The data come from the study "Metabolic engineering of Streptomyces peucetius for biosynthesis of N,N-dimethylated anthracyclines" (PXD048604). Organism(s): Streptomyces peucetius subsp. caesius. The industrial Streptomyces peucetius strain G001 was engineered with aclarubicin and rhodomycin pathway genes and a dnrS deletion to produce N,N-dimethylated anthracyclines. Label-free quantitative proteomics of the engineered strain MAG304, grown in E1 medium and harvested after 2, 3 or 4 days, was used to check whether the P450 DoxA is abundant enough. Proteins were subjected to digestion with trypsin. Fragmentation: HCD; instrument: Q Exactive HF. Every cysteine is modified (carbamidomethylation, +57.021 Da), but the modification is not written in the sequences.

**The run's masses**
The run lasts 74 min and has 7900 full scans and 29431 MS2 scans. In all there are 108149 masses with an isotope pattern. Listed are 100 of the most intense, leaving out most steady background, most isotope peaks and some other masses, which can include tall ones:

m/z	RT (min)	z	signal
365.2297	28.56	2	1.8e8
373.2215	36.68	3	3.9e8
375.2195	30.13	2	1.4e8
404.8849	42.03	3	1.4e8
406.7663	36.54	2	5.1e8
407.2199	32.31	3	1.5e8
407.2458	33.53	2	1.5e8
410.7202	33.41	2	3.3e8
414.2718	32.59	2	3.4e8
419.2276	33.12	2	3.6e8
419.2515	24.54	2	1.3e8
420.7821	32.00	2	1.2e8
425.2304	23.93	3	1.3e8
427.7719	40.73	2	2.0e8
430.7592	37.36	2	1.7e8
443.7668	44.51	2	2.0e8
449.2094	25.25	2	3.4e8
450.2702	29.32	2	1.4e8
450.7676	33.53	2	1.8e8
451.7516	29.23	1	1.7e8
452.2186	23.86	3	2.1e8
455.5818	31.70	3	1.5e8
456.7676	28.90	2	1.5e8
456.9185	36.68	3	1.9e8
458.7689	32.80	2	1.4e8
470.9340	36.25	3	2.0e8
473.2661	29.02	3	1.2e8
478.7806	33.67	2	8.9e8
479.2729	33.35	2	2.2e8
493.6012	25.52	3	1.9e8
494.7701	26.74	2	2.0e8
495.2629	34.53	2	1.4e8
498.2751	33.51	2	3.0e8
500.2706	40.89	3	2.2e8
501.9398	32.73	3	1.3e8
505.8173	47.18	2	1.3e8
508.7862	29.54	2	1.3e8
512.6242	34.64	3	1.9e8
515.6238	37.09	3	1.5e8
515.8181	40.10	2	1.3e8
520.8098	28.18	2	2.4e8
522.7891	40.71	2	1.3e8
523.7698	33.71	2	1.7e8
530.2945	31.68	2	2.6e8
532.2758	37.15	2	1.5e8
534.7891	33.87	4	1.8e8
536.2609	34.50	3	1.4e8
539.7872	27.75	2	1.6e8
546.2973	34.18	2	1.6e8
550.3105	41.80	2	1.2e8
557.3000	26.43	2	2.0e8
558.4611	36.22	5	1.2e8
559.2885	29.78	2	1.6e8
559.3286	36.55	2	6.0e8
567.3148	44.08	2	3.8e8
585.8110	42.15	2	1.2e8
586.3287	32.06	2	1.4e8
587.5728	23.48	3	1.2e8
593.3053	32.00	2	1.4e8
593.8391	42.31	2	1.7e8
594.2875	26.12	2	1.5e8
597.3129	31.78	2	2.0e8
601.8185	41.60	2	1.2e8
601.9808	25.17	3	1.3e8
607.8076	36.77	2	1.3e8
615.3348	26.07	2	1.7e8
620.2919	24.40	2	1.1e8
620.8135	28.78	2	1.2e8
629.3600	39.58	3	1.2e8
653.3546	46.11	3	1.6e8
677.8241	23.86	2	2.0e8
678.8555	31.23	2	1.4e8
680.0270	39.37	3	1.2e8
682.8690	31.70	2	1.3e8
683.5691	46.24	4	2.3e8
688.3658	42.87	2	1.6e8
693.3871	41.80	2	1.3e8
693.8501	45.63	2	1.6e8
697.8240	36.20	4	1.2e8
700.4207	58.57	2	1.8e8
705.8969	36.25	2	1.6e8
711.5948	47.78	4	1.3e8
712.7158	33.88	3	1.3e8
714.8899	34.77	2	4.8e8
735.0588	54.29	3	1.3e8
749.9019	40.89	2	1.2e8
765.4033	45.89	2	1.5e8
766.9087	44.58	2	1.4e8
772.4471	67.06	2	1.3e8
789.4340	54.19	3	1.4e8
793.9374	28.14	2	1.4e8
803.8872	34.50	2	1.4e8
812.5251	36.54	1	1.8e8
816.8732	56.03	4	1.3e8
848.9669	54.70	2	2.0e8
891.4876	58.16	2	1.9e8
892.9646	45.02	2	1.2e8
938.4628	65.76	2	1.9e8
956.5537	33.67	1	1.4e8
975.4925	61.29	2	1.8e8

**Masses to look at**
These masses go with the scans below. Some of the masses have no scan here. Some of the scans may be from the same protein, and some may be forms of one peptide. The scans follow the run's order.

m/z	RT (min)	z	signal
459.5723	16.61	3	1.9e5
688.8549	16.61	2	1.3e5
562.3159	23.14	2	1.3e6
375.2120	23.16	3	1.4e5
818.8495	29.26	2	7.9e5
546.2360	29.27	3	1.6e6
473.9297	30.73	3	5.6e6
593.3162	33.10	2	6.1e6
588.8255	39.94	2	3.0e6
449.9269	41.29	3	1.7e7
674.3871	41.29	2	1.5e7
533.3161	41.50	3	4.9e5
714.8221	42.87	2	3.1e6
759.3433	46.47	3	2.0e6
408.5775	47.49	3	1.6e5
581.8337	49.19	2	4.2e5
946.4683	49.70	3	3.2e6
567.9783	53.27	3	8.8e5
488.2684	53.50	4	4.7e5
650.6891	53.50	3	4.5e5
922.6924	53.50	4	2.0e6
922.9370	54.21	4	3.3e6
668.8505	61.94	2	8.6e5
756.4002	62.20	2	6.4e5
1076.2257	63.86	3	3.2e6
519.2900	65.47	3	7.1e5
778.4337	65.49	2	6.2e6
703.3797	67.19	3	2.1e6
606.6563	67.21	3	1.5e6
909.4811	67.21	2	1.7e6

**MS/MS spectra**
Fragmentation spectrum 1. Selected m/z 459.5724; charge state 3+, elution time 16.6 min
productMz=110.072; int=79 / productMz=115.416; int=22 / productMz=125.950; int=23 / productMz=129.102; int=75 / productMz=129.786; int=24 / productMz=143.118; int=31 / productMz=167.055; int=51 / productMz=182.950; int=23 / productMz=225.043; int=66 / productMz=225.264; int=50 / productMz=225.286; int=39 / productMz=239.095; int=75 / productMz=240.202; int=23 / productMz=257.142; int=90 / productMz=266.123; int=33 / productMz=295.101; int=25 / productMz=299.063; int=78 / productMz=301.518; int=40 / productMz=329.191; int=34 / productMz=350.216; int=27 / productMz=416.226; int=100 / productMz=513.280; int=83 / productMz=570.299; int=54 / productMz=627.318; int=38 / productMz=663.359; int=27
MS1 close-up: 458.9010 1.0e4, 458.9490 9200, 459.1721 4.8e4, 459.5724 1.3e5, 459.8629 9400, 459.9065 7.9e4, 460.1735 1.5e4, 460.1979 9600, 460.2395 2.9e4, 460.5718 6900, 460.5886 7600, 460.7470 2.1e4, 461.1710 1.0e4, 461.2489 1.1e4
Sequences that fit:
* VIHQANSGGPSGPR - high, 99%
Peak labels: 329.191 is y3 | 416.226 is y4 | 513.280 is y5 | 257.142 is y5++ | 570.299 is y6 | 627.318 is y7 | 350.216 is b3 | 663.359 is b6 | 266.123 is HQ internal | 110.072 is imm. H

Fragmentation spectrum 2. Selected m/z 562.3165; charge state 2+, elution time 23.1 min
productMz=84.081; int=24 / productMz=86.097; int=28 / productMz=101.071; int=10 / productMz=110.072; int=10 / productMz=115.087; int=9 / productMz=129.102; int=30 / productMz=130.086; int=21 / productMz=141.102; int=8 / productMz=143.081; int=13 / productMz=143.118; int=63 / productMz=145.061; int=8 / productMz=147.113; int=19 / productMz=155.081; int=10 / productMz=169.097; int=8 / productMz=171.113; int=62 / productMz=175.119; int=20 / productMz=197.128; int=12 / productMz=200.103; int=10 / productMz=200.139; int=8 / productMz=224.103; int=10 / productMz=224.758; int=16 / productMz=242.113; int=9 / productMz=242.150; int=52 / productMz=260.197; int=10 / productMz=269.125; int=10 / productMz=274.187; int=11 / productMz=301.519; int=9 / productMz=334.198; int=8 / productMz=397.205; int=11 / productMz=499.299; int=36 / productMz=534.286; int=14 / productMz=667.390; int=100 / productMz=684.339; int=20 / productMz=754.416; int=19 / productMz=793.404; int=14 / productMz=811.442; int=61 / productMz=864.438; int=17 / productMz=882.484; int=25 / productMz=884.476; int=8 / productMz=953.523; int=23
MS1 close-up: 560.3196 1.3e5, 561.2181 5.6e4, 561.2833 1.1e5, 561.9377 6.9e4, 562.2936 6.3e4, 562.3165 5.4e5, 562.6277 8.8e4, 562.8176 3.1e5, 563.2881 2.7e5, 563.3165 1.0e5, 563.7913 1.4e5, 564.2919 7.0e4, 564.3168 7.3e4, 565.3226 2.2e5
Sequences that fit:
* AVAAGSPAPGVAR - high, 99%
Peak labels: 175.119 is y1 | 499.299 is y5 | 667.390 is y7 | 334.198 is y7++ | 754.416 is y8 | 811.442 is y9 | 882.484 is y10 | 953.523 is y11 | 171.113 is b2 | 242.150 is b3 | 143.118 is a2 | 115.087 is AA-CO internal | 141.102 is PA-CO internal | 143.081 is AA internal | 145.061 is GS internal | 155.081 is PG internal | 169.097 is PA internal | 200.103 is AAG internal | 224.103 is GSP-H2O internal | 242.113 is GSP internal

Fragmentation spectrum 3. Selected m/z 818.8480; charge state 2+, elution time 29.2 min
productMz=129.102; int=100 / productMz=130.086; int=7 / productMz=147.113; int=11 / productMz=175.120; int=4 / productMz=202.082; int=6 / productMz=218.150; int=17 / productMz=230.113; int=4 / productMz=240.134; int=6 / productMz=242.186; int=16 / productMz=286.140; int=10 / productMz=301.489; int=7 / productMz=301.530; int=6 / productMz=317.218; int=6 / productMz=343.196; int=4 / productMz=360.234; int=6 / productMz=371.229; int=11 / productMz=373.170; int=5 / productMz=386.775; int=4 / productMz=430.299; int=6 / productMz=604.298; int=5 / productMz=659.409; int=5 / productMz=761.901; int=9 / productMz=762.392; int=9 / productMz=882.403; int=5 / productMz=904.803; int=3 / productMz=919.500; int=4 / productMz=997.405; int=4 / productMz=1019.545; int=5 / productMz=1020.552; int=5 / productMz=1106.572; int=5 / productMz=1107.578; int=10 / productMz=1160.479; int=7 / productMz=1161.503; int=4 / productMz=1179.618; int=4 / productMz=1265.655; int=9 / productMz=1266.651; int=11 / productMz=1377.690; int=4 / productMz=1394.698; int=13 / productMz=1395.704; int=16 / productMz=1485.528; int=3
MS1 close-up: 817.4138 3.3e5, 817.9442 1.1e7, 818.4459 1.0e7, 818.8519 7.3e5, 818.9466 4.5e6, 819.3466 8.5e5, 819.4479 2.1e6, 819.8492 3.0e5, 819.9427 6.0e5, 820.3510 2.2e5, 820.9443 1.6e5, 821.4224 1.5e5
Sequences that fit:
* SGGAGFYDYDEDGKR - fairly high, 90%
Peak labels: 175.120 is y1 | 360.234 is y3 | 604.298 is y5 | 882.403 is y7 | 997.405 is y8 | 1160.479 is y9 | 202.082 is b3
Probable co-eluting peptide: IKESASTMQTQLVAK [z=2] - 147.113 is y1 | 218.150 is y2 | 242.186 is b2 | 317.218 is y3 | 371.229 is b3 | 430.299 is y4 | 659.409 is y6 | 1019.545 is y9

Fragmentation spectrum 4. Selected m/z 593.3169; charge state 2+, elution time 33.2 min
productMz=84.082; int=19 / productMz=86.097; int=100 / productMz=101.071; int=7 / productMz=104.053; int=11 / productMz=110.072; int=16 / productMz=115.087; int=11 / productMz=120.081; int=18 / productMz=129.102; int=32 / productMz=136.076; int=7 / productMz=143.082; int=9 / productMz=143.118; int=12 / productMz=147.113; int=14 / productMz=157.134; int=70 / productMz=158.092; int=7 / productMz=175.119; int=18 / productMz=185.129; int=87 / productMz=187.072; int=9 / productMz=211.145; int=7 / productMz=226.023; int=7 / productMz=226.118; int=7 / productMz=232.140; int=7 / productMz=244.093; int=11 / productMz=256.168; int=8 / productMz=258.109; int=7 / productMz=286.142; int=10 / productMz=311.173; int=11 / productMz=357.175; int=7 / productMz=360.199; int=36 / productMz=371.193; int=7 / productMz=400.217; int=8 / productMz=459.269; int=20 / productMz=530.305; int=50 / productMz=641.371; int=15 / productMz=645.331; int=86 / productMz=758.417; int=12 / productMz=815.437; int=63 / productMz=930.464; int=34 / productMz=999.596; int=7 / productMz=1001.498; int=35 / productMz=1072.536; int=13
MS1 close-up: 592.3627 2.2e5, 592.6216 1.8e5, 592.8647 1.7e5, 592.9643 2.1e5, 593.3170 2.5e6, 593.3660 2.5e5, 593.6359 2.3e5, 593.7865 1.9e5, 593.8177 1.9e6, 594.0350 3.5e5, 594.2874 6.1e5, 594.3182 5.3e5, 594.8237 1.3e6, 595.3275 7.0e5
Sequences that fit:
* LAADGIDAVGAGR - high, 99%
Peak labels: 175.119 is y1 | 232.140 is y2 | 360.199 is y4 | 459.269 is y5 | 530.305 is y6 | 645.331 is y7 | 758.417 is y8 | 815.437 is y9 | 930.464 is y10 | 1001.498 is y11 | 1072.536 is y12 | 185.129 is b2 | 256.168 is b3 | 371.193 is b4 | 158.092 is y1-NH3 | 157.134 is a2 | 115.087 is AA-CO internal | 143.082 is AA internal | 187.072 is AD internal | 244.093 is ADG internal | 258.109 is AAD internal | 286.142 is DGI internal | 357.175 is ADGI internal | 86.097 is imm. L/I

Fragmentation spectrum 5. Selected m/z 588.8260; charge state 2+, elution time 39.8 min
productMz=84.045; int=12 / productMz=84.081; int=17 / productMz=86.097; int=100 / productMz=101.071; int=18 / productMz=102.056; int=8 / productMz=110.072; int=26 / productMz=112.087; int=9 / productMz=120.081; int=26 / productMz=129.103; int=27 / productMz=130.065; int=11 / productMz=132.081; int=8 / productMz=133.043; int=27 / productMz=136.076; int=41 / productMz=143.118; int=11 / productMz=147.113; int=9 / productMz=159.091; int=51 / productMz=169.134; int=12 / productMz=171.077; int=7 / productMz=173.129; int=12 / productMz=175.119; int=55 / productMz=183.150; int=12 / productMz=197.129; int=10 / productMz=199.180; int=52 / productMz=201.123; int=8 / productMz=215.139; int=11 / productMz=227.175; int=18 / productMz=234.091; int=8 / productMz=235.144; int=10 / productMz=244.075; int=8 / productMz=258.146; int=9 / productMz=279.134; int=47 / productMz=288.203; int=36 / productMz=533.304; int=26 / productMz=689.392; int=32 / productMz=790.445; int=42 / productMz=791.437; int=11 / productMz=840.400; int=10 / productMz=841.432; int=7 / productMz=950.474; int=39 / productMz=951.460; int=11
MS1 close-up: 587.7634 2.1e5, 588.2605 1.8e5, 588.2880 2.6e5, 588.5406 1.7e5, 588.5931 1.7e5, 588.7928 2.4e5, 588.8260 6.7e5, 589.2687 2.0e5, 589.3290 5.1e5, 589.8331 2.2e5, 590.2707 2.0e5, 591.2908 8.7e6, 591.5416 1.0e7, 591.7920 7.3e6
Sequences that fit:
* LLCTVGSLTGR - high, 99%
Peak labels: 175.119 is y1 | 533.304 is y5 | 689.392 is y7 | 790.445 is y8 | 950.474 is y9 | 227.175 is b2 | 199.180 is a2 | 173.129 is TV-CO internal | 197.129 is LT-H2O internal | 201.123 is TV internal | 215.139 is LT internal | 258.146 is TVG internal | 86.097 is imm. L/I | 112.087 is imm. R-NH3 | 133.043 is imm. C(cam)

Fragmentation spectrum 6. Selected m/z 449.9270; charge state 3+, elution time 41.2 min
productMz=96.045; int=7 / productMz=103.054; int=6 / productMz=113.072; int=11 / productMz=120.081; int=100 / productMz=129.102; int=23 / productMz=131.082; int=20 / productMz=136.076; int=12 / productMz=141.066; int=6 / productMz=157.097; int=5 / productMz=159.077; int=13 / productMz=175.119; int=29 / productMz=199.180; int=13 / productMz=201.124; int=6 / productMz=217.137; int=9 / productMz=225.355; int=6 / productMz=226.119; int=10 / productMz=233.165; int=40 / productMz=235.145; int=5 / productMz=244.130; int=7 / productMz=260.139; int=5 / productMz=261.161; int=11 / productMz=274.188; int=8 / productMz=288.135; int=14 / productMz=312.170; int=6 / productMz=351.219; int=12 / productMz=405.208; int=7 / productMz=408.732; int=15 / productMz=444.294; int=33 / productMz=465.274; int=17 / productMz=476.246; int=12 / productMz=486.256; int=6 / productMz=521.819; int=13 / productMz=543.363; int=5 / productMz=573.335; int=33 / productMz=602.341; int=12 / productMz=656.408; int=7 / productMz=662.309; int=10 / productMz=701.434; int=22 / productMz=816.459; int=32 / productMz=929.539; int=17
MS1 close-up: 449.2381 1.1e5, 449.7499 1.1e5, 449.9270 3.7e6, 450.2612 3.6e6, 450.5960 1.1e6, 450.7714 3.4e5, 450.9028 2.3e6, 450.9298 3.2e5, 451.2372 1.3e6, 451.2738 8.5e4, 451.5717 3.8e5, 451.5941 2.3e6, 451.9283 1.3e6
Sequences that fit:
* GTFIIDKEGIVR - high, 99%
Peak labels: 175.119 is y1 | 274.188 is y2 | 444.294 is y4 | 573.335 is y5 | 701.434 is y6 | 351.219 is y6++ | 816.459 is y7 | 408.732 is y7++ | 929.539 is y8 | 465.274 is y8++ | 521.819 is y9++ | 159.077 is b2 | 141.066 is b2-H2O | 288.135 is b3-H2O | 131.082 is a2 | 233.165 is FI-CO internal | 244.130 is DK internal | 261.161 is FI internal | 486.256 is IDKE internal | 120.081 is imm. F

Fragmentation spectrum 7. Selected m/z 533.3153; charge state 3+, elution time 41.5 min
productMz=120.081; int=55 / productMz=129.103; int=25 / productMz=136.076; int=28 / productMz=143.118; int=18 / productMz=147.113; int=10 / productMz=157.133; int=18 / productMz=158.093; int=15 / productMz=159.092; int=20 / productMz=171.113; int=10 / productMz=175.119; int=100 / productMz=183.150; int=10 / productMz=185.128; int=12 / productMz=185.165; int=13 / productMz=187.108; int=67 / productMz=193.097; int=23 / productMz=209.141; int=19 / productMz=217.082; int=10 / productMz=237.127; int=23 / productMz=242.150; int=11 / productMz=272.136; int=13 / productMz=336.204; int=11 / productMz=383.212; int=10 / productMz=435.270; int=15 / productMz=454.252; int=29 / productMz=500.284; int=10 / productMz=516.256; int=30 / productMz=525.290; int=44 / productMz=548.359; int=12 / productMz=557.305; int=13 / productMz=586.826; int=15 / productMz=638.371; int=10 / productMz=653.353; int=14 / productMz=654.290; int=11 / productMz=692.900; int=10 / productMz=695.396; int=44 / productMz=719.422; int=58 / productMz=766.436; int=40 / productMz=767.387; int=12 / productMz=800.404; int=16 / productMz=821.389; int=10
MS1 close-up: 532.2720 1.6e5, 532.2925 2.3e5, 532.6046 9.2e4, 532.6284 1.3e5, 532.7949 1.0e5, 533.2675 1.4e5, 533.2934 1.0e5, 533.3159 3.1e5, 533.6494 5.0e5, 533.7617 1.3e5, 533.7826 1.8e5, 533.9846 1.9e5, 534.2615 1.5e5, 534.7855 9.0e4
Sequences that fit:
* HVVVIGGGIAGLAAAHR - high, 99%
Peak labels: 175.119 is y1 | 383.212 is y3 | 454.252 is y4 | 525.290 is y5 | 638.371 is y6 | 695.396 is y7 | 766.436 is y8 | 336.204 is b3 | 435.270 is b4 | 548.359 is b5 | 719.422 is b8 | 158.093 is y1-NH3 | 209.141 is a2 | 143.118 is IG-CO internal | 157.133 is IA-CO internal | 171.113 is IG internal | 185.128 is IA internal | 242.150 is GIA internal

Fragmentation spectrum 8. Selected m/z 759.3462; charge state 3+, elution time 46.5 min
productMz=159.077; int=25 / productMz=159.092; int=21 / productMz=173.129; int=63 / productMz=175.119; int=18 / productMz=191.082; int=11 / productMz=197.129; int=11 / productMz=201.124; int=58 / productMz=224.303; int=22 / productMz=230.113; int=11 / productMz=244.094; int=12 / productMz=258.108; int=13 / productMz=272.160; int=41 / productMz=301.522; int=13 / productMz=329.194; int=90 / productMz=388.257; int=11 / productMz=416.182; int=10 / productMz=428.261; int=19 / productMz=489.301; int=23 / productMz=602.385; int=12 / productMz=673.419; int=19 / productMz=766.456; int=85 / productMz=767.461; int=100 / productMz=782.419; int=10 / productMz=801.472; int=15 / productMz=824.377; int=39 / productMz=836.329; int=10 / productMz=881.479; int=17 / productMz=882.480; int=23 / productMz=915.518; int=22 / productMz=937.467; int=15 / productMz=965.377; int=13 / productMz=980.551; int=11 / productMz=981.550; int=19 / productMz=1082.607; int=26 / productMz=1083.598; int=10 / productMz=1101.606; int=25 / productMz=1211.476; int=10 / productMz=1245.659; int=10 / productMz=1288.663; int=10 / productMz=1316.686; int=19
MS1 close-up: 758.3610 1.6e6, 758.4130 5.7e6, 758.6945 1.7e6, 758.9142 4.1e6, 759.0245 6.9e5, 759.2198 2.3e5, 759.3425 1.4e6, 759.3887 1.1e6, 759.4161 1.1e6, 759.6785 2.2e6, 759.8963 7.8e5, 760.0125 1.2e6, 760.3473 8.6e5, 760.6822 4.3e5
Sequences that fit:
* ECEQHGIELDQLTDDQFAK - low, 60%
Peak labels: 824.377 is y7 | 937.467 is y8 | 1211.476 is b10 | 201.124 is y2-NH3 | 836.329 is b7-H2O | 965.377 is b8-H2O
Probable co-eluting peptide: SIAYTVDPQLVPGR [z=2] - 175.119 is y1 | 272.160 is b3 | 329.194 is y3 | 428.261 is y4 | 766.456 is y7 | 881.479 is y8 | 980.551 is y9

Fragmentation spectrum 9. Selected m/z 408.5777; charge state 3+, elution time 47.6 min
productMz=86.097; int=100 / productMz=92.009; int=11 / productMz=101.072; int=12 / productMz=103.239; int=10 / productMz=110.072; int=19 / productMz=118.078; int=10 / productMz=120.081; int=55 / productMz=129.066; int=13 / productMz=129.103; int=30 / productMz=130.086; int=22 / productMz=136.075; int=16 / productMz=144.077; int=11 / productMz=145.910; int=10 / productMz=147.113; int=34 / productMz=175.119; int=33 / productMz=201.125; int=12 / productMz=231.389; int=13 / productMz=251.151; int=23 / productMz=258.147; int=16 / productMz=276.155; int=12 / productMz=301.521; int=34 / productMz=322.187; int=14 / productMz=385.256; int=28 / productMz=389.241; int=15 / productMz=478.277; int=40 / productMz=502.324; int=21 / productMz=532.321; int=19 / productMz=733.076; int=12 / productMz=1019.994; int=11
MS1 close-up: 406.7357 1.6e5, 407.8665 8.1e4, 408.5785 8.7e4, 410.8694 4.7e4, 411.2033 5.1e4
Sequences that fit:
* IHAVGPFLLEK - high, 99%
Peak labels: 147.113 is y1 | 276.155 is y2 | 389.241 is y3 | 502.324 is y4 | 251.151 is b2 | 322.187 is b3 | 478.277 is b5 | 129.103 is y1-H2O | 130.086 is y1-NH3 | 258.147 is y2-H2O | 86.097 is imm. L/I | 110.072 is imm. H | 120.081 is imm. F

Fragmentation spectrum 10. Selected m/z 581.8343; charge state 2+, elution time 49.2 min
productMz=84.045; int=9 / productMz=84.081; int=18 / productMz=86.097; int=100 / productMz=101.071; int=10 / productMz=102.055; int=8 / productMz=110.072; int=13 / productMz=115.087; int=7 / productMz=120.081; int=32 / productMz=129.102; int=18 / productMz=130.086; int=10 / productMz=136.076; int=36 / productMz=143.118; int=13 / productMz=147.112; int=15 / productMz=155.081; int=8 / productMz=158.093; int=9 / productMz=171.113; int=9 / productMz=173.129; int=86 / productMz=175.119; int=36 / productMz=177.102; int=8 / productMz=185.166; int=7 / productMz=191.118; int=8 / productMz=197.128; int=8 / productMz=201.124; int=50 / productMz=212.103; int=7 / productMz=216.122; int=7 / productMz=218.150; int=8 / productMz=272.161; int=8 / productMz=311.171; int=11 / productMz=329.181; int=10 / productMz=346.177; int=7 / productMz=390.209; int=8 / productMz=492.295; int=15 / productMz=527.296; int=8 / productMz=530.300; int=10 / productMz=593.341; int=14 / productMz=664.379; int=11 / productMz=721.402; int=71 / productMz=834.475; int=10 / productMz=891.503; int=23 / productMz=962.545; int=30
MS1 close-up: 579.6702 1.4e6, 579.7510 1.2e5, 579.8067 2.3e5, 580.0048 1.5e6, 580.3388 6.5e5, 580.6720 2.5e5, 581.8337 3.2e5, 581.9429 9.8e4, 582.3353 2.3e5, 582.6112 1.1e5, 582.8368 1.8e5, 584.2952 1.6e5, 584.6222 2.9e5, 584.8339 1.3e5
Sequences that fit:
* SLAGLGATAFVR - high, 99%
Peak labels: 175.119 is y1 | 492.295 is y4 | 593.341 is y5 | 664.379 is y6 | 721.402 is y7 | 834.475 is y8 | 891.503 is y9 | 962.545 is y10 | 201.124 is b2 | 272.161 is b3 | 329.181 is b4 | 158.093 is y1-NH3 | 311.171 is b4-H2O | 173.129 is a2 | 143.118 is GL-CO internal | 171.113 is GL internal | 86.097 is imm. L/I | 120.081 is imm. F

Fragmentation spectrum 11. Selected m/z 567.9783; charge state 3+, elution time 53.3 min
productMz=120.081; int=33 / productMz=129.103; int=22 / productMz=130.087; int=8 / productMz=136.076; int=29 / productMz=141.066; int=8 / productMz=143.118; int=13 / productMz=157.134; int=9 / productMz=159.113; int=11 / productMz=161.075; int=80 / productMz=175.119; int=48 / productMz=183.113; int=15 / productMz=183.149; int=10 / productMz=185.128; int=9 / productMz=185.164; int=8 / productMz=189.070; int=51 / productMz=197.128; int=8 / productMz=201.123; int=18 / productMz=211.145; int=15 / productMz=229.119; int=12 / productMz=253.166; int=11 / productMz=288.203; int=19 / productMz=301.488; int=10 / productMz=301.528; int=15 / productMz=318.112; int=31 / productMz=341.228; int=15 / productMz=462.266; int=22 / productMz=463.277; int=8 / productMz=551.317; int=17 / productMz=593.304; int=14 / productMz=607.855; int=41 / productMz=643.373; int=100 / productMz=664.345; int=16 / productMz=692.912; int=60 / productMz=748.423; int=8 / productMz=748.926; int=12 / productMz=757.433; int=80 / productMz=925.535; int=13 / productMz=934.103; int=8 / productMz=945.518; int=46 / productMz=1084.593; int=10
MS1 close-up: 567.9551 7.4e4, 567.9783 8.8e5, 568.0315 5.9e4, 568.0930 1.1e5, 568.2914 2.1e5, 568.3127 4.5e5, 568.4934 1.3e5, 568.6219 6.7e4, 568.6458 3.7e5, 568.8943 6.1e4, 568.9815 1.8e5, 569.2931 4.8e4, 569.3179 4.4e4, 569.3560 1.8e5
Sequences that fit:
* GMEVAIRPLAAMTSVR - high, 99%
Peak labels: 175.119 is y1 | 462.266 is y4 | 593.304 is y5 | 664.345 is y6 | 945.518 is y9 | 551.317 is y10++ | 607.855 is y11++ | 643.373 is y12++ | 692.912 is y13++ | 757.433 is y14++ | 189.070 is b2 | 318.112 is b3 | 1084.593 is y10-NH3 | 748.423 is y14-H2O++ | 748.926 is y14-NH3++ | 161.075 is a2 | 157.134 is AI-CO internal | 183.149 is PL-CO internal | 185.128 is AI internal | 201.123 is EV-CO internal | 211.145 is PL internal | 229.119 is EV internal | 341.228 is AIR internal

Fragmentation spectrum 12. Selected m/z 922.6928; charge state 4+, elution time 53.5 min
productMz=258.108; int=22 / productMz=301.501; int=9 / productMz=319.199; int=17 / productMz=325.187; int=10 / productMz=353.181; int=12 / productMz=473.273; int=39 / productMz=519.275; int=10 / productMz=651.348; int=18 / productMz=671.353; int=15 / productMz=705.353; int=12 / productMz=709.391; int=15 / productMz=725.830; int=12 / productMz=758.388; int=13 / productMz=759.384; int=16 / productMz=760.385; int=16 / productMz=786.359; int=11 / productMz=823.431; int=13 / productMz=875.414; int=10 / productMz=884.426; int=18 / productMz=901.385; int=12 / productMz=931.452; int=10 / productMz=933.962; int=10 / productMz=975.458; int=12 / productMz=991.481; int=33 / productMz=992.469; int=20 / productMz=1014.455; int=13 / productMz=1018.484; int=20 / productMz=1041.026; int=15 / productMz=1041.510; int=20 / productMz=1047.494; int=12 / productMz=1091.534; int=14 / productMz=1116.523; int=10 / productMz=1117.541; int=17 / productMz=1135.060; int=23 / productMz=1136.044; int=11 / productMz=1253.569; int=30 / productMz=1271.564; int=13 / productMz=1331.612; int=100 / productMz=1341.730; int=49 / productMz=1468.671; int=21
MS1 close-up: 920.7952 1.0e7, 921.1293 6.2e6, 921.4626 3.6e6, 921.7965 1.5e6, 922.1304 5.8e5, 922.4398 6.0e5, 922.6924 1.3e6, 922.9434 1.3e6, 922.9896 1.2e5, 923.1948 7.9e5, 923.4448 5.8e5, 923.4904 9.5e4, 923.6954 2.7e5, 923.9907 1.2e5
Sequences that fit:
* EQIDKLNGEEDFSTVDVVSLHPTDSPEWAETAK via the M+1 peak - fairly high, 90%
Peak labels: 319.199 is y3 | 519.275 is y5 | 705.353 is y6 | 353.181 is y6++ | 931.452 is y8 | 1018.484 is y9 | 1331.612 is y12 | 1468.671 is y13 | 884.426 is y16++ | 933.962 is y17++ | 991.481 is y18++ | 1041.026 is y19++ | 1091.534 is y20++ | 1135.060 is y21++ | 258.108 is b2 | 1271.564 is b11 | 725.830 is y13-H2O++ | 875.414 is y16-H2O++ | 709.391 is b6-H2O | 823.431 is b7-H2O | 1253.569 is b11-H2O

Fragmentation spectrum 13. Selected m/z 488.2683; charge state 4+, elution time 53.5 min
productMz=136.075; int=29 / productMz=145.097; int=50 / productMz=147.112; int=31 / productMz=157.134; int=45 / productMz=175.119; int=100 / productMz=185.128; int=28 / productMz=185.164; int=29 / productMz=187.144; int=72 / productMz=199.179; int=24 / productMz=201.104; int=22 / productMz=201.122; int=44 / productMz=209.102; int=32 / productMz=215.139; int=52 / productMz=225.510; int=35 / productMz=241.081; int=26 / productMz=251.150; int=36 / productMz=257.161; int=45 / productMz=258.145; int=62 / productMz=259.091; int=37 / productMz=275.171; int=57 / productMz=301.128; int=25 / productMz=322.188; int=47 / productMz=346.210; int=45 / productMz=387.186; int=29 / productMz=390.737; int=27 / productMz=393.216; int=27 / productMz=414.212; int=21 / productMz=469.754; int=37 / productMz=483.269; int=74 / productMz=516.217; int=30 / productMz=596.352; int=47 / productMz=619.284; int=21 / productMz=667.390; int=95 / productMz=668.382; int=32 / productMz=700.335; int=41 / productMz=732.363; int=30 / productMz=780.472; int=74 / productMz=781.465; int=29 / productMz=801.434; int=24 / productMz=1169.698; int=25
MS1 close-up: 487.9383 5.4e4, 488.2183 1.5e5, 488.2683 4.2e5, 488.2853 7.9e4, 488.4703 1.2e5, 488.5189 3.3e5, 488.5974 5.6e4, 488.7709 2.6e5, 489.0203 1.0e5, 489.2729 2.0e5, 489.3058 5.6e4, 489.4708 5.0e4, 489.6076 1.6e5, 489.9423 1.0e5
Sequences that fit:
* TNYHLAIEEVLALHAQK - high, 99%
Peak labels: 147.112 is y1 | 275.171 is y2 | 346.210 is y3 | 483.269 is y4 | 596.352 is y5 | 667.390 is y6 | 780.472 is y7 | 390.737 is y7++ | 516.217 is b4 | 700.335 is b6 | 257.161 is y2-H2O | 258.145 is y2-NH3 | 322.188 is HLA internal | 414.212 is YHL internal | 136.075 is imm. Y

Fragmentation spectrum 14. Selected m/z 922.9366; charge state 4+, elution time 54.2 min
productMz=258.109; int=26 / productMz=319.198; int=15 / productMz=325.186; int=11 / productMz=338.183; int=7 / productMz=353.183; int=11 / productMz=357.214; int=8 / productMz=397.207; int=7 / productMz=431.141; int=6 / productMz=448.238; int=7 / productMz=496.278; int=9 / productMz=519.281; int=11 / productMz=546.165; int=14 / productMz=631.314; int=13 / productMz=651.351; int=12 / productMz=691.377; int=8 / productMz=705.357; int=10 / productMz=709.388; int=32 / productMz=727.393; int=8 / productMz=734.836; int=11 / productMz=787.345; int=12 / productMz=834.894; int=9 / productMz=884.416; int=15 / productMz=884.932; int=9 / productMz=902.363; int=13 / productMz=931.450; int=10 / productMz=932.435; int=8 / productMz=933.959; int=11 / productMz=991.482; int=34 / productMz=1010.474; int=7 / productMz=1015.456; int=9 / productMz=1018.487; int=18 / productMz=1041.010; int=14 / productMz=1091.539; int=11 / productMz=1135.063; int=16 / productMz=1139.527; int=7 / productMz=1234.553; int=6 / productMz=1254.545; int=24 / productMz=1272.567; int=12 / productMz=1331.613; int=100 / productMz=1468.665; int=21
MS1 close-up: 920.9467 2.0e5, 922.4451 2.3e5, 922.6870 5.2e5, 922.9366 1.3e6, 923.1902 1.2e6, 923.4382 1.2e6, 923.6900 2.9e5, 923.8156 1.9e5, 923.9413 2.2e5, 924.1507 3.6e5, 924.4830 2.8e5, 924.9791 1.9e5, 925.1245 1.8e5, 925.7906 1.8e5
Sequences that fit:
* EQIDKLN(deam)GEEDFSTVDVVSLHPTDSPEWAETAK via the M+1 peak - fairly high, 90%
Peak labels: 319.198 is y3 | 448.238 is y4 | 519.281 is y5 | 705.357 is y6 | 353.183 is y6++ | 931.450 is y8 | 1018.487 is y9 | 1234.553 is y11 | 1331.613 is y12 | 1468.665 is y13 | 734.836 is y13++ | 834.894 is y15++ | 884.416 is y16++ | 933.959 is y17++ | 991.482 is y18++ | 1041.010 is y19++ | 1091.539 is y20++ | 1135.063 is y21++ | 258.109 is b2 | 727.393 is b6 | 1272.567 is b11 | 1010.474 is b18++ | 709.388 is b6-H2O | 1139.527 is b10-H2O | 1254.545 is b11-H2O | 338.183 is SLH internal | 357.214 is IDK internal | 431.141 is N(deam)GEE internal

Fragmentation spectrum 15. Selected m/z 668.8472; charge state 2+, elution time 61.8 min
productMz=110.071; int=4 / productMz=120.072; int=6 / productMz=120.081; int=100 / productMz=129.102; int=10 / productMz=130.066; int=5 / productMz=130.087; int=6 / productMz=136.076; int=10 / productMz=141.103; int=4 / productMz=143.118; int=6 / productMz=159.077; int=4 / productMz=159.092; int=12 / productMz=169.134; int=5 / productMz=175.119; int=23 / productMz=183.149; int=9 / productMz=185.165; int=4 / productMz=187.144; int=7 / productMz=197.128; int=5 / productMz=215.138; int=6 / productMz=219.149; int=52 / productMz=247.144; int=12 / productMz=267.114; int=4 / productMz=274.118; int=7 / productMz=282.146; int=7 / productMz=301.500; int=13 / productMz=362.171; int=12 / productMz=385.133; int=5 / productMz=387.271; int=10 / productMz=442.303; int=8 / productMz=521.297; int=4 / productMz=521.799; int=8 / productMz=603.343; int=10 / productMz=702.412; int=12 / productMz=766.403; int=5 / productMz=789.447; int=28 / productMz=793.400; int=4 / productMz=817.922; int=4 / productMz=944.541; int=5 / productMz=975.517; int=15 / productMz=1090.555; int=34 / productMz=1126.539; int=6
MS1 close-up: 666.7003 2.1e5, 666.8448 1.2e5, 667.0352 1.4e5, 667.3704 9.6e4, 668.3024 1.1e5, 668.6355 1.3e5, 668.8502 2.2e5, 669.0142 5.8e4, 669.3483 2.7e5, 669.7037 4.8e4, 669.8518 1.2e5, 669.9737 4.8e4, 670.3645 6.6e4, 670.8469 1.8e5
Sequences that fit:
* FVDWSVTDVLR - high, 99%
Peak labels: 175.119 is y1 | 387.271 is y3 | 603.343 is y5 | 702.412 is y6 | 789.447 is y7 | 975.517 is y8 | 1090.555 is y9 | 247.144 is b2 | 362.171 is b3 | 219.149 is a2 | 274.118 is WS internal | 120.081 is imm. F | 159.092 is imm. W

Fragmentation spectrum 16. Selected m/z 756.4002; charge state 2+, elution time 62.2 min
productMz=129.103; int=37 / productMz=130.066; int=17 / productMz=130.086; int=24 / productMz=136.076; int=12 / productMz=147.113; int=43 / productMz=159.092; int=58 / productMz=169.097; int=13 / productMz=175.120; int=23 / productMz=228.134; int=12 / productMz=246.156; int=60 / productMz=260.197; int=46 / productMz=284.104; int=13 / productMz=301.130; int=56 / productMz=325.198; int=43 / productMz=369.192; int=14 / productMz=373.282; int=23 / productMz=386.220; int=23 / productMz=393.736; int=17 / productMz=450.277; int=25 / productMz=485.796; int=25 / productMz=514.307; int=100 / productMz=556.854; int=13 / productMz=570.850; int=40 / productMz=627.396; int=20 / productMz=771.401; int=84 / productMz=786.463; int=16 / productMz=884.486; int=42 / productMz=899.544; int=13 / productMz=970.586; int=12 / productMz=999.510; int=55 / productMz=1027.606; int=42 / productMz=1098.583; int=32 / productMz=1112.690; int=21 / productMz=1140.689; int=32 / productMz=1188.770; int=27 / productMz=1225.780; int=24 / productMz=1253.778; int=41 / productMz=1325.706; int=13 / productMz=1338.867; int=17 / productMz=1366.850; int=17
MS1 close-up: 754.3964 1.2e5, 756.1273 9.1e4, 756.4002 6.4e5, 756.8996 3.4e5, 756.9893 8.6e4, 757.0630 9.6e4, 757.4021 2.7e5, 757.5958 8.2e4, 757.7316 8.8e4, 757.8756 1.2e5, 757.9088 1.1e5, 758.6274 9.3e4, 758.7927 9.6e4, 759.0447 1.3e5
Sequences that fit:
* WGGLVDLPAELDAR - high, 99%
Peak labels: 175.120 is y1 | 246.156 is y2 | 771.401 is y7 | 884.486 is y8 | 999.510 is y9 | 1098.583 is y10 | 1325.706 is y13 | 301.130 is b3 | 228.134 is GGL internal | 159.092 is imm. W

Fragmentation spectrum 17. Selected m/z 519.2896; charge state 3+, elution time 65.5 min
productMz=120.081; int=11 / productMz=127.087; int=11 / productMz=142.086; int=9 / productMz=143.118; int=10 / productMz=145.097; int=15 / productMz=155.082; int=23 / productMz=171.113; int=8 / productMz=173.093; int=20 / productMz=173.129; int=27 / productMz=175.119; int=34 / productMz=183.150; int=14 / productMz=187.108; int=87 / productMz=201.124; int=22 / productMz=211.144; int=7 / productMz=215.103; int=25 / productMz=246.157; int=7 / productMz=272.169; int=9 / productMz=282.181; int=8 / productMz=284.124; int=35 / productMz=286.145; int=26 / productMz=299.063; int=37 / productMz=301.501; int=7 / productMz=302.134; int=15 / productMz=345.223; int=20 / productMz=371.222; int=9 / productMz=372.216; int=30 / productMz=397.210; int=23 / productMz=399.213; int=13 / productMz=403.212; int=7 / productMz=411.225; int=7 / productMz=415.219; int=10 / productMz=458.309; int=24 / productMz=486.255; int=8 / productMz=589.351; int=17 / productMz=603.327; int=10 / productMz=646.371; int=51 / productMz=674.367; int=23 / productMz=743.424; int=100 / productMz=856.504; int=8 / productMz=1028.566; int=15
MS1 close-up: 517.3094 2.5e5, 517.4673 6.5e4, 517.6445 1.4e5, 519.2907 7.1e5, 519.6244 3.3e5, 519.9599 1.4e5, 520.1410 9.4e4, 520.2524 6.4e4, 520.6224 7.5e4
Sequences that fit:
* TAVPIAETVASLMPR - fairly high, 90%
Peak labels: 175.119 is y1 | 272.169 is y2 | 403.212 is y3 | 603.327 is y5 | 674.367 is y6 | 173.093 is b2 | 155.082 is b2-H2O | 145.097 is a2

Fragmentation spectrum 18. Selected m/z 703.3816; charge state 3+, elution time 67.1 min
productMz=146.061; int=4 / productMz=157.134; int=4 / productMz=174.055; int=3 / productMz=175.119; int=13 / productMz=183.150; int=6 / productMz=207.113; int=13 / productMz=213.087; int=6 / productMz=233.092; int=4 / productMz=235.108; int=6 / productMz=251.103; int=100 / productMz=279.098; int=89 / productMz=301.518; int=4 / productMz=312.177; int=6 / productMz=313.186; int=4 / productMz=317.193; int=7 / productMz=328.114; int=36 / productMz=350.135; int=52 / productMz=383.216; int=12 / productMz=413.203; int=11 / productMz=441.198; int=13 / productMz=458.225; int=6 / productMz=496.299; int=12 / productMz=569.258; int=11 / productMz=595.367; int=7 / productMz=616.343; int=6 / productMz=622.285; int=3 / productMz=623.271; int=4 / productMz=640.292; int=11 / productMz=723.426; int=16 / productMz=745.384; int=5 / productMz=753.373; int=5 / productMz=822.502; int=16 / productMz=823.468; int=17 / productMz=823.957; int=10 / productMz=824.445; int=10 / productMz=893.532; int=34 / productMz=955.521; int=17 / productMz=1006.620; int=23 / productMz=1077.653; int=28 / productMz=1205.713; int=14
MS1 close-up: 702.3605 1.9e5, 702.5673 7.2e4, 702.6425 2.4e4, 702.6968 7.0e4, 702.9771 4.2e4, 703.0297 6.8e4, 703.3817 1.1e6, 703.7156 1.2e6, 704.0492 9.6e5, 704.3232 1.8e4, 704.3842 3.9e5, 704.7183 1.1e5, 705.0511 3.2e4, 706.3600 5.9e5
Sequences that fit:
* DYALPDDLQALAVQVLAHR - fairly high, 90%
Peak labels: 175.119 is y1 | 312.177 is y2 | 383.216 is y3 | 496.299 is y4 | 595.367 is y5 | 723.426 is y6 | 822.502 is y7 | 893.532 is y8 | 1006.620 is y9 | 1077.653 is y10 | 1205.713 is y11 | 279.098 is b2 | 350.135 is b3 | 251.103 is a2 | 207.113 is YA-CO internal | 213.087 is PD internal | 235.108 is YA internal | 313.186 is LQA internal | 328.114 is PDD internal | 441.198 is LPDD internal | 569.258 is PDDLQ internal | 640.292 is PDDLQA internal

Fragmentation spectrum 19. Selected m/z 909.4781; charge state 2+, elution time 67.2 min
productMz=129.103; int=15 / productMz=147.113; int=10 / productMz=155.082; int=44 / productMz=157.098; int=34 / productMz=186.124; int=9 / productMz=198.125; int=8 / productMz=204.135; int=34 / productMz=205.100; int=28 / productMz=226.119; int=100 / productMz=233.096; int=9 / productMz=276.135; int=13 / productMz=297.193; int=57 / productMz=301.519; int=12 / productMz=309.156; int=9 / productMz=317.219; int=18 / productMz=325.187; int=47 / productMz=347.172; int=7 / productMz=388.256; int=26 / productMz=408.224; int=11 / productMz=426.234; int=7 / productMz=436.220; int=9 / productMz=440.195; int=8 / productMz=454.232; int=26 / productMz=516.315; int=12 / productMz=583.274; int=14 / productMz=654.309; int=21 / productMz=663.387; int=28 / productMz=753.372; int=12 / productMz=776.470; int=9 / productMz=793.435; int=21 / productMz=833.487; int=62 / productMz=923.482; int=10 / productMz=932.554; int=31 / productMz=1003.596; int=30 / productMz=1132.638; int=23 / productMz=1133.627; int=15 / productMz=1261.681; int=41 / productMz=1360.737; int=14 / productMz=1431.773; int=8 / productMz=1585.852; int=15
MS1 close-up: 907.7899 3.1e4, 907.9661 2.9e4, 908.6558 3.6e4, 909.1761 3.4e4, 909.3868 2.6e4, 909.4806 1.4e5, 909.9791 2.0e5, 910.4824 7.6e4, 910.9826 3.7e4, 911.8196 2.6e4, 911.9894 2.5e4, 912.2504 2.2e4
Sequences that fit:
* TMPGAVEEAVGLFQALGK - high, 99%
Peak labels: 147.113 is y1 | 204.135 is y2 | 317.219 is y3 | 388.256 is y4 | 516.315 is y5 | 663.387 is y6 | 776.470 is y7 | 833.487 is y8 | 932.554 is y9 | 1003.596 is y10 | 1132.638 is y11 | 1261.681 is y12 | 1585.852 is y16 | 793.435 is y16++ | 233.096 is b2 | 129.103 is y1-H2O | 186.124 is y2-H2O | 440.195 is b5-H2O | 205.100 is a2 | 155.082 is PG internal | 157.098 is VG internal | 226.119 is PGA internal | 276.135 is FQ internal | 325.187 is PGAV internal | 347.172 is FQA internal | 454.232 is PGAVE internal | 583.274 is PGAVEE internal

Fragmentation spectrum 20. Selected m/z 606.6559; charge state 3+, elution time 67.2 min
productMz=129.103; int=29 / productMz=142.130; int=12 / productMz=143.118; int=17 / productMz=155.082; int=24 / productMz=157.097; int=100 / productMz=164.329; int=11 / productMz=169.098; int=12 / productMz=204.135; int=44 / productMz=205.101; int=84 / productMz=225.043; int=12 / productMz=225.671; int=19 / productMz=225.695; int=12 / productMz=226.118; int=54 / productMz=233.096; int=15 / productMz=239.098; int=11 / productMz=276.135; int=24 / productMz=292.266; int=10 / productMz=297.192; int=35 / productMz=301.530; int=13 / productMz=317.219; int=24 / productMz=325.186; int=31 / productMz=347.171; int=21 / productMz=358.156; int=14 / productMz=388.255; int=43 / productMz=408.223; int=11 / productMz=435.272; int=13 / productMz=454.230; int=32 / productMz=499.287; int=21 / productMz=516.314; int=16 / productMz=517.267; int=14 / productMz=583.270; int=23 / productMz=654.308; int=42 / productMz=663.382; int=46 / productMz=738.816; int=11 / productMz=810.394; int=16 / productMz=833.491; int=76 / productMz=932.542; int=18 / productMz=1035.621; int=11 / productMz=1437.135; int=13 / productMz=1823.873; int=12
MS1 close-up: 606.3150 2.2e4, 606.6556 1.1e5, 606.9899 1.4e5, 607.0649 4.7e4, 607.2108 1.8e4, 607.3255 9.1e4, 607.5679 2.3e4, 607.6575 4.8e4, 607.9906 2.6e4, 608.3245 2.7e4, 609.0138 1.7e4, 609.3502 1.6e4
The same neutral mass as scan 19, in a different charge state and at about the same time. Shared peaks include that scan's b2, y2, y3, y4, y5, y6 and y8.
Sequences that fit:
* TMPGAVEEAVGLFQALGK - fairly high, 90%
Peak labels: 204.135 is y2 | 317.219 is y3 | 388.255 is y4 | 516.314 is y5 | 663.382 is y6 | 833.491 is y8 | 233.096 is b2 | 129.103 is y1-H2O | 499.287 is y5-NH3 | 205.101 is a2 | 226.118 is PGA internal | 325.186 is PGAV internal | 347.171 is FQA internal | 454.230 is PGAVE internal | 583.270 is PGAVEE internal

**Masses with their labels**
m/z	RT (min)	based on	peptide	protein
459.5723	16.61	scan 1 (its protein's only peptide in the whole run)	VIHQANSGGPSGPR	Glycosyltransferase (A0ABY6I533) (rests on one peptide)
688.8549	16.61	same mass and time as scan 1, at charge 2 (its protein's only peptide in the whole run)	VIHQANSGGPSGPR	Glycosyltransferase (A0ABY6I533) (rests on one peptide)
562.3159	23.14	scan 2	AVAAGSPAPGVAR	-
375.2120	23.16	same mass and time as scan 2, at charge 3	AVAAGSPAPGVAR	-
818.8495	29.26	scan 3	SGGAGFYDYDEDGKR	-
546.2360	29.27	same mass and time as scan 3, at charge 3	SGGAGFYDYDEDGKR	-
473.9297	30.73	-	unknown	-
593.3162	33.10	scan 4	LAADGIDAVGAGR	-
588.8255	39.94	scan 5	LLCTVGSLTGR	-
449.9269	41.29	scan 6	GTFIIDKEGIVR	-
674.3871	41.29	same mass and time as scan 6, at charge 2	GTFIIDKEGIVR	-
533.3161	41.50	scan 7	HVVVIGGGIAGLAAAHR	-
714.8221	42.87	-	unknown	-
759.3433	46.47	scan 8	ECEQHGIELDQLTDDQFAK (uncertain)	-
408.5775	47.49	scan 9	IHAVGPFLLEK	-
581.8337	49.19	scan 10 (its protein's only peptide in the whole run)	SLAGLGATAFVR	cbiQ (rests on one peptide)
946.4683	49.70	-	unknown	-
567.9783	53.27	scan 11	GMEVAIRPLAAMTSVR	-
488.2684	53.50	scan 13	TNYHLAIEEVLALHAQK	-
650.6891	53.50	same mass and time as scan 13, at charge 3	TNYHLAIEEVLALHAQK	-
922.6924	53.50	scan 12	EQIDKLNGEEDFSTVDVVSLHPTDSPEWAETAK via the M+1 peak	-
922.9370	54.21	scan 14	EQIDKLN(deam)GEEDFSTVDVVSLHPTDSPEWAETAK via the M+1 peak	-
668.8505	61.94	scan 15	FVDWSVTDVLR	-
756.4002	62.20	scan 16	WGGLVDLPAELDAR	-
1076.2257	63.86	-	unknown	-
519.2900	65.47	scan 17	TAVPIAETVASLMPR	-
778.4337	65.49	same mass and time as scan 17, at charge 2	TAVPIAETVASLMPR	-
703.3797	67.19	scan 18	DYALPDDLQALAVQVLAHR	-
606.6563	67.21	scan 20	TMPGAVEEAVGLFQALGK	-
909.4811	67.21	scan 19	TMPGAVEEAVGLFQALGK	-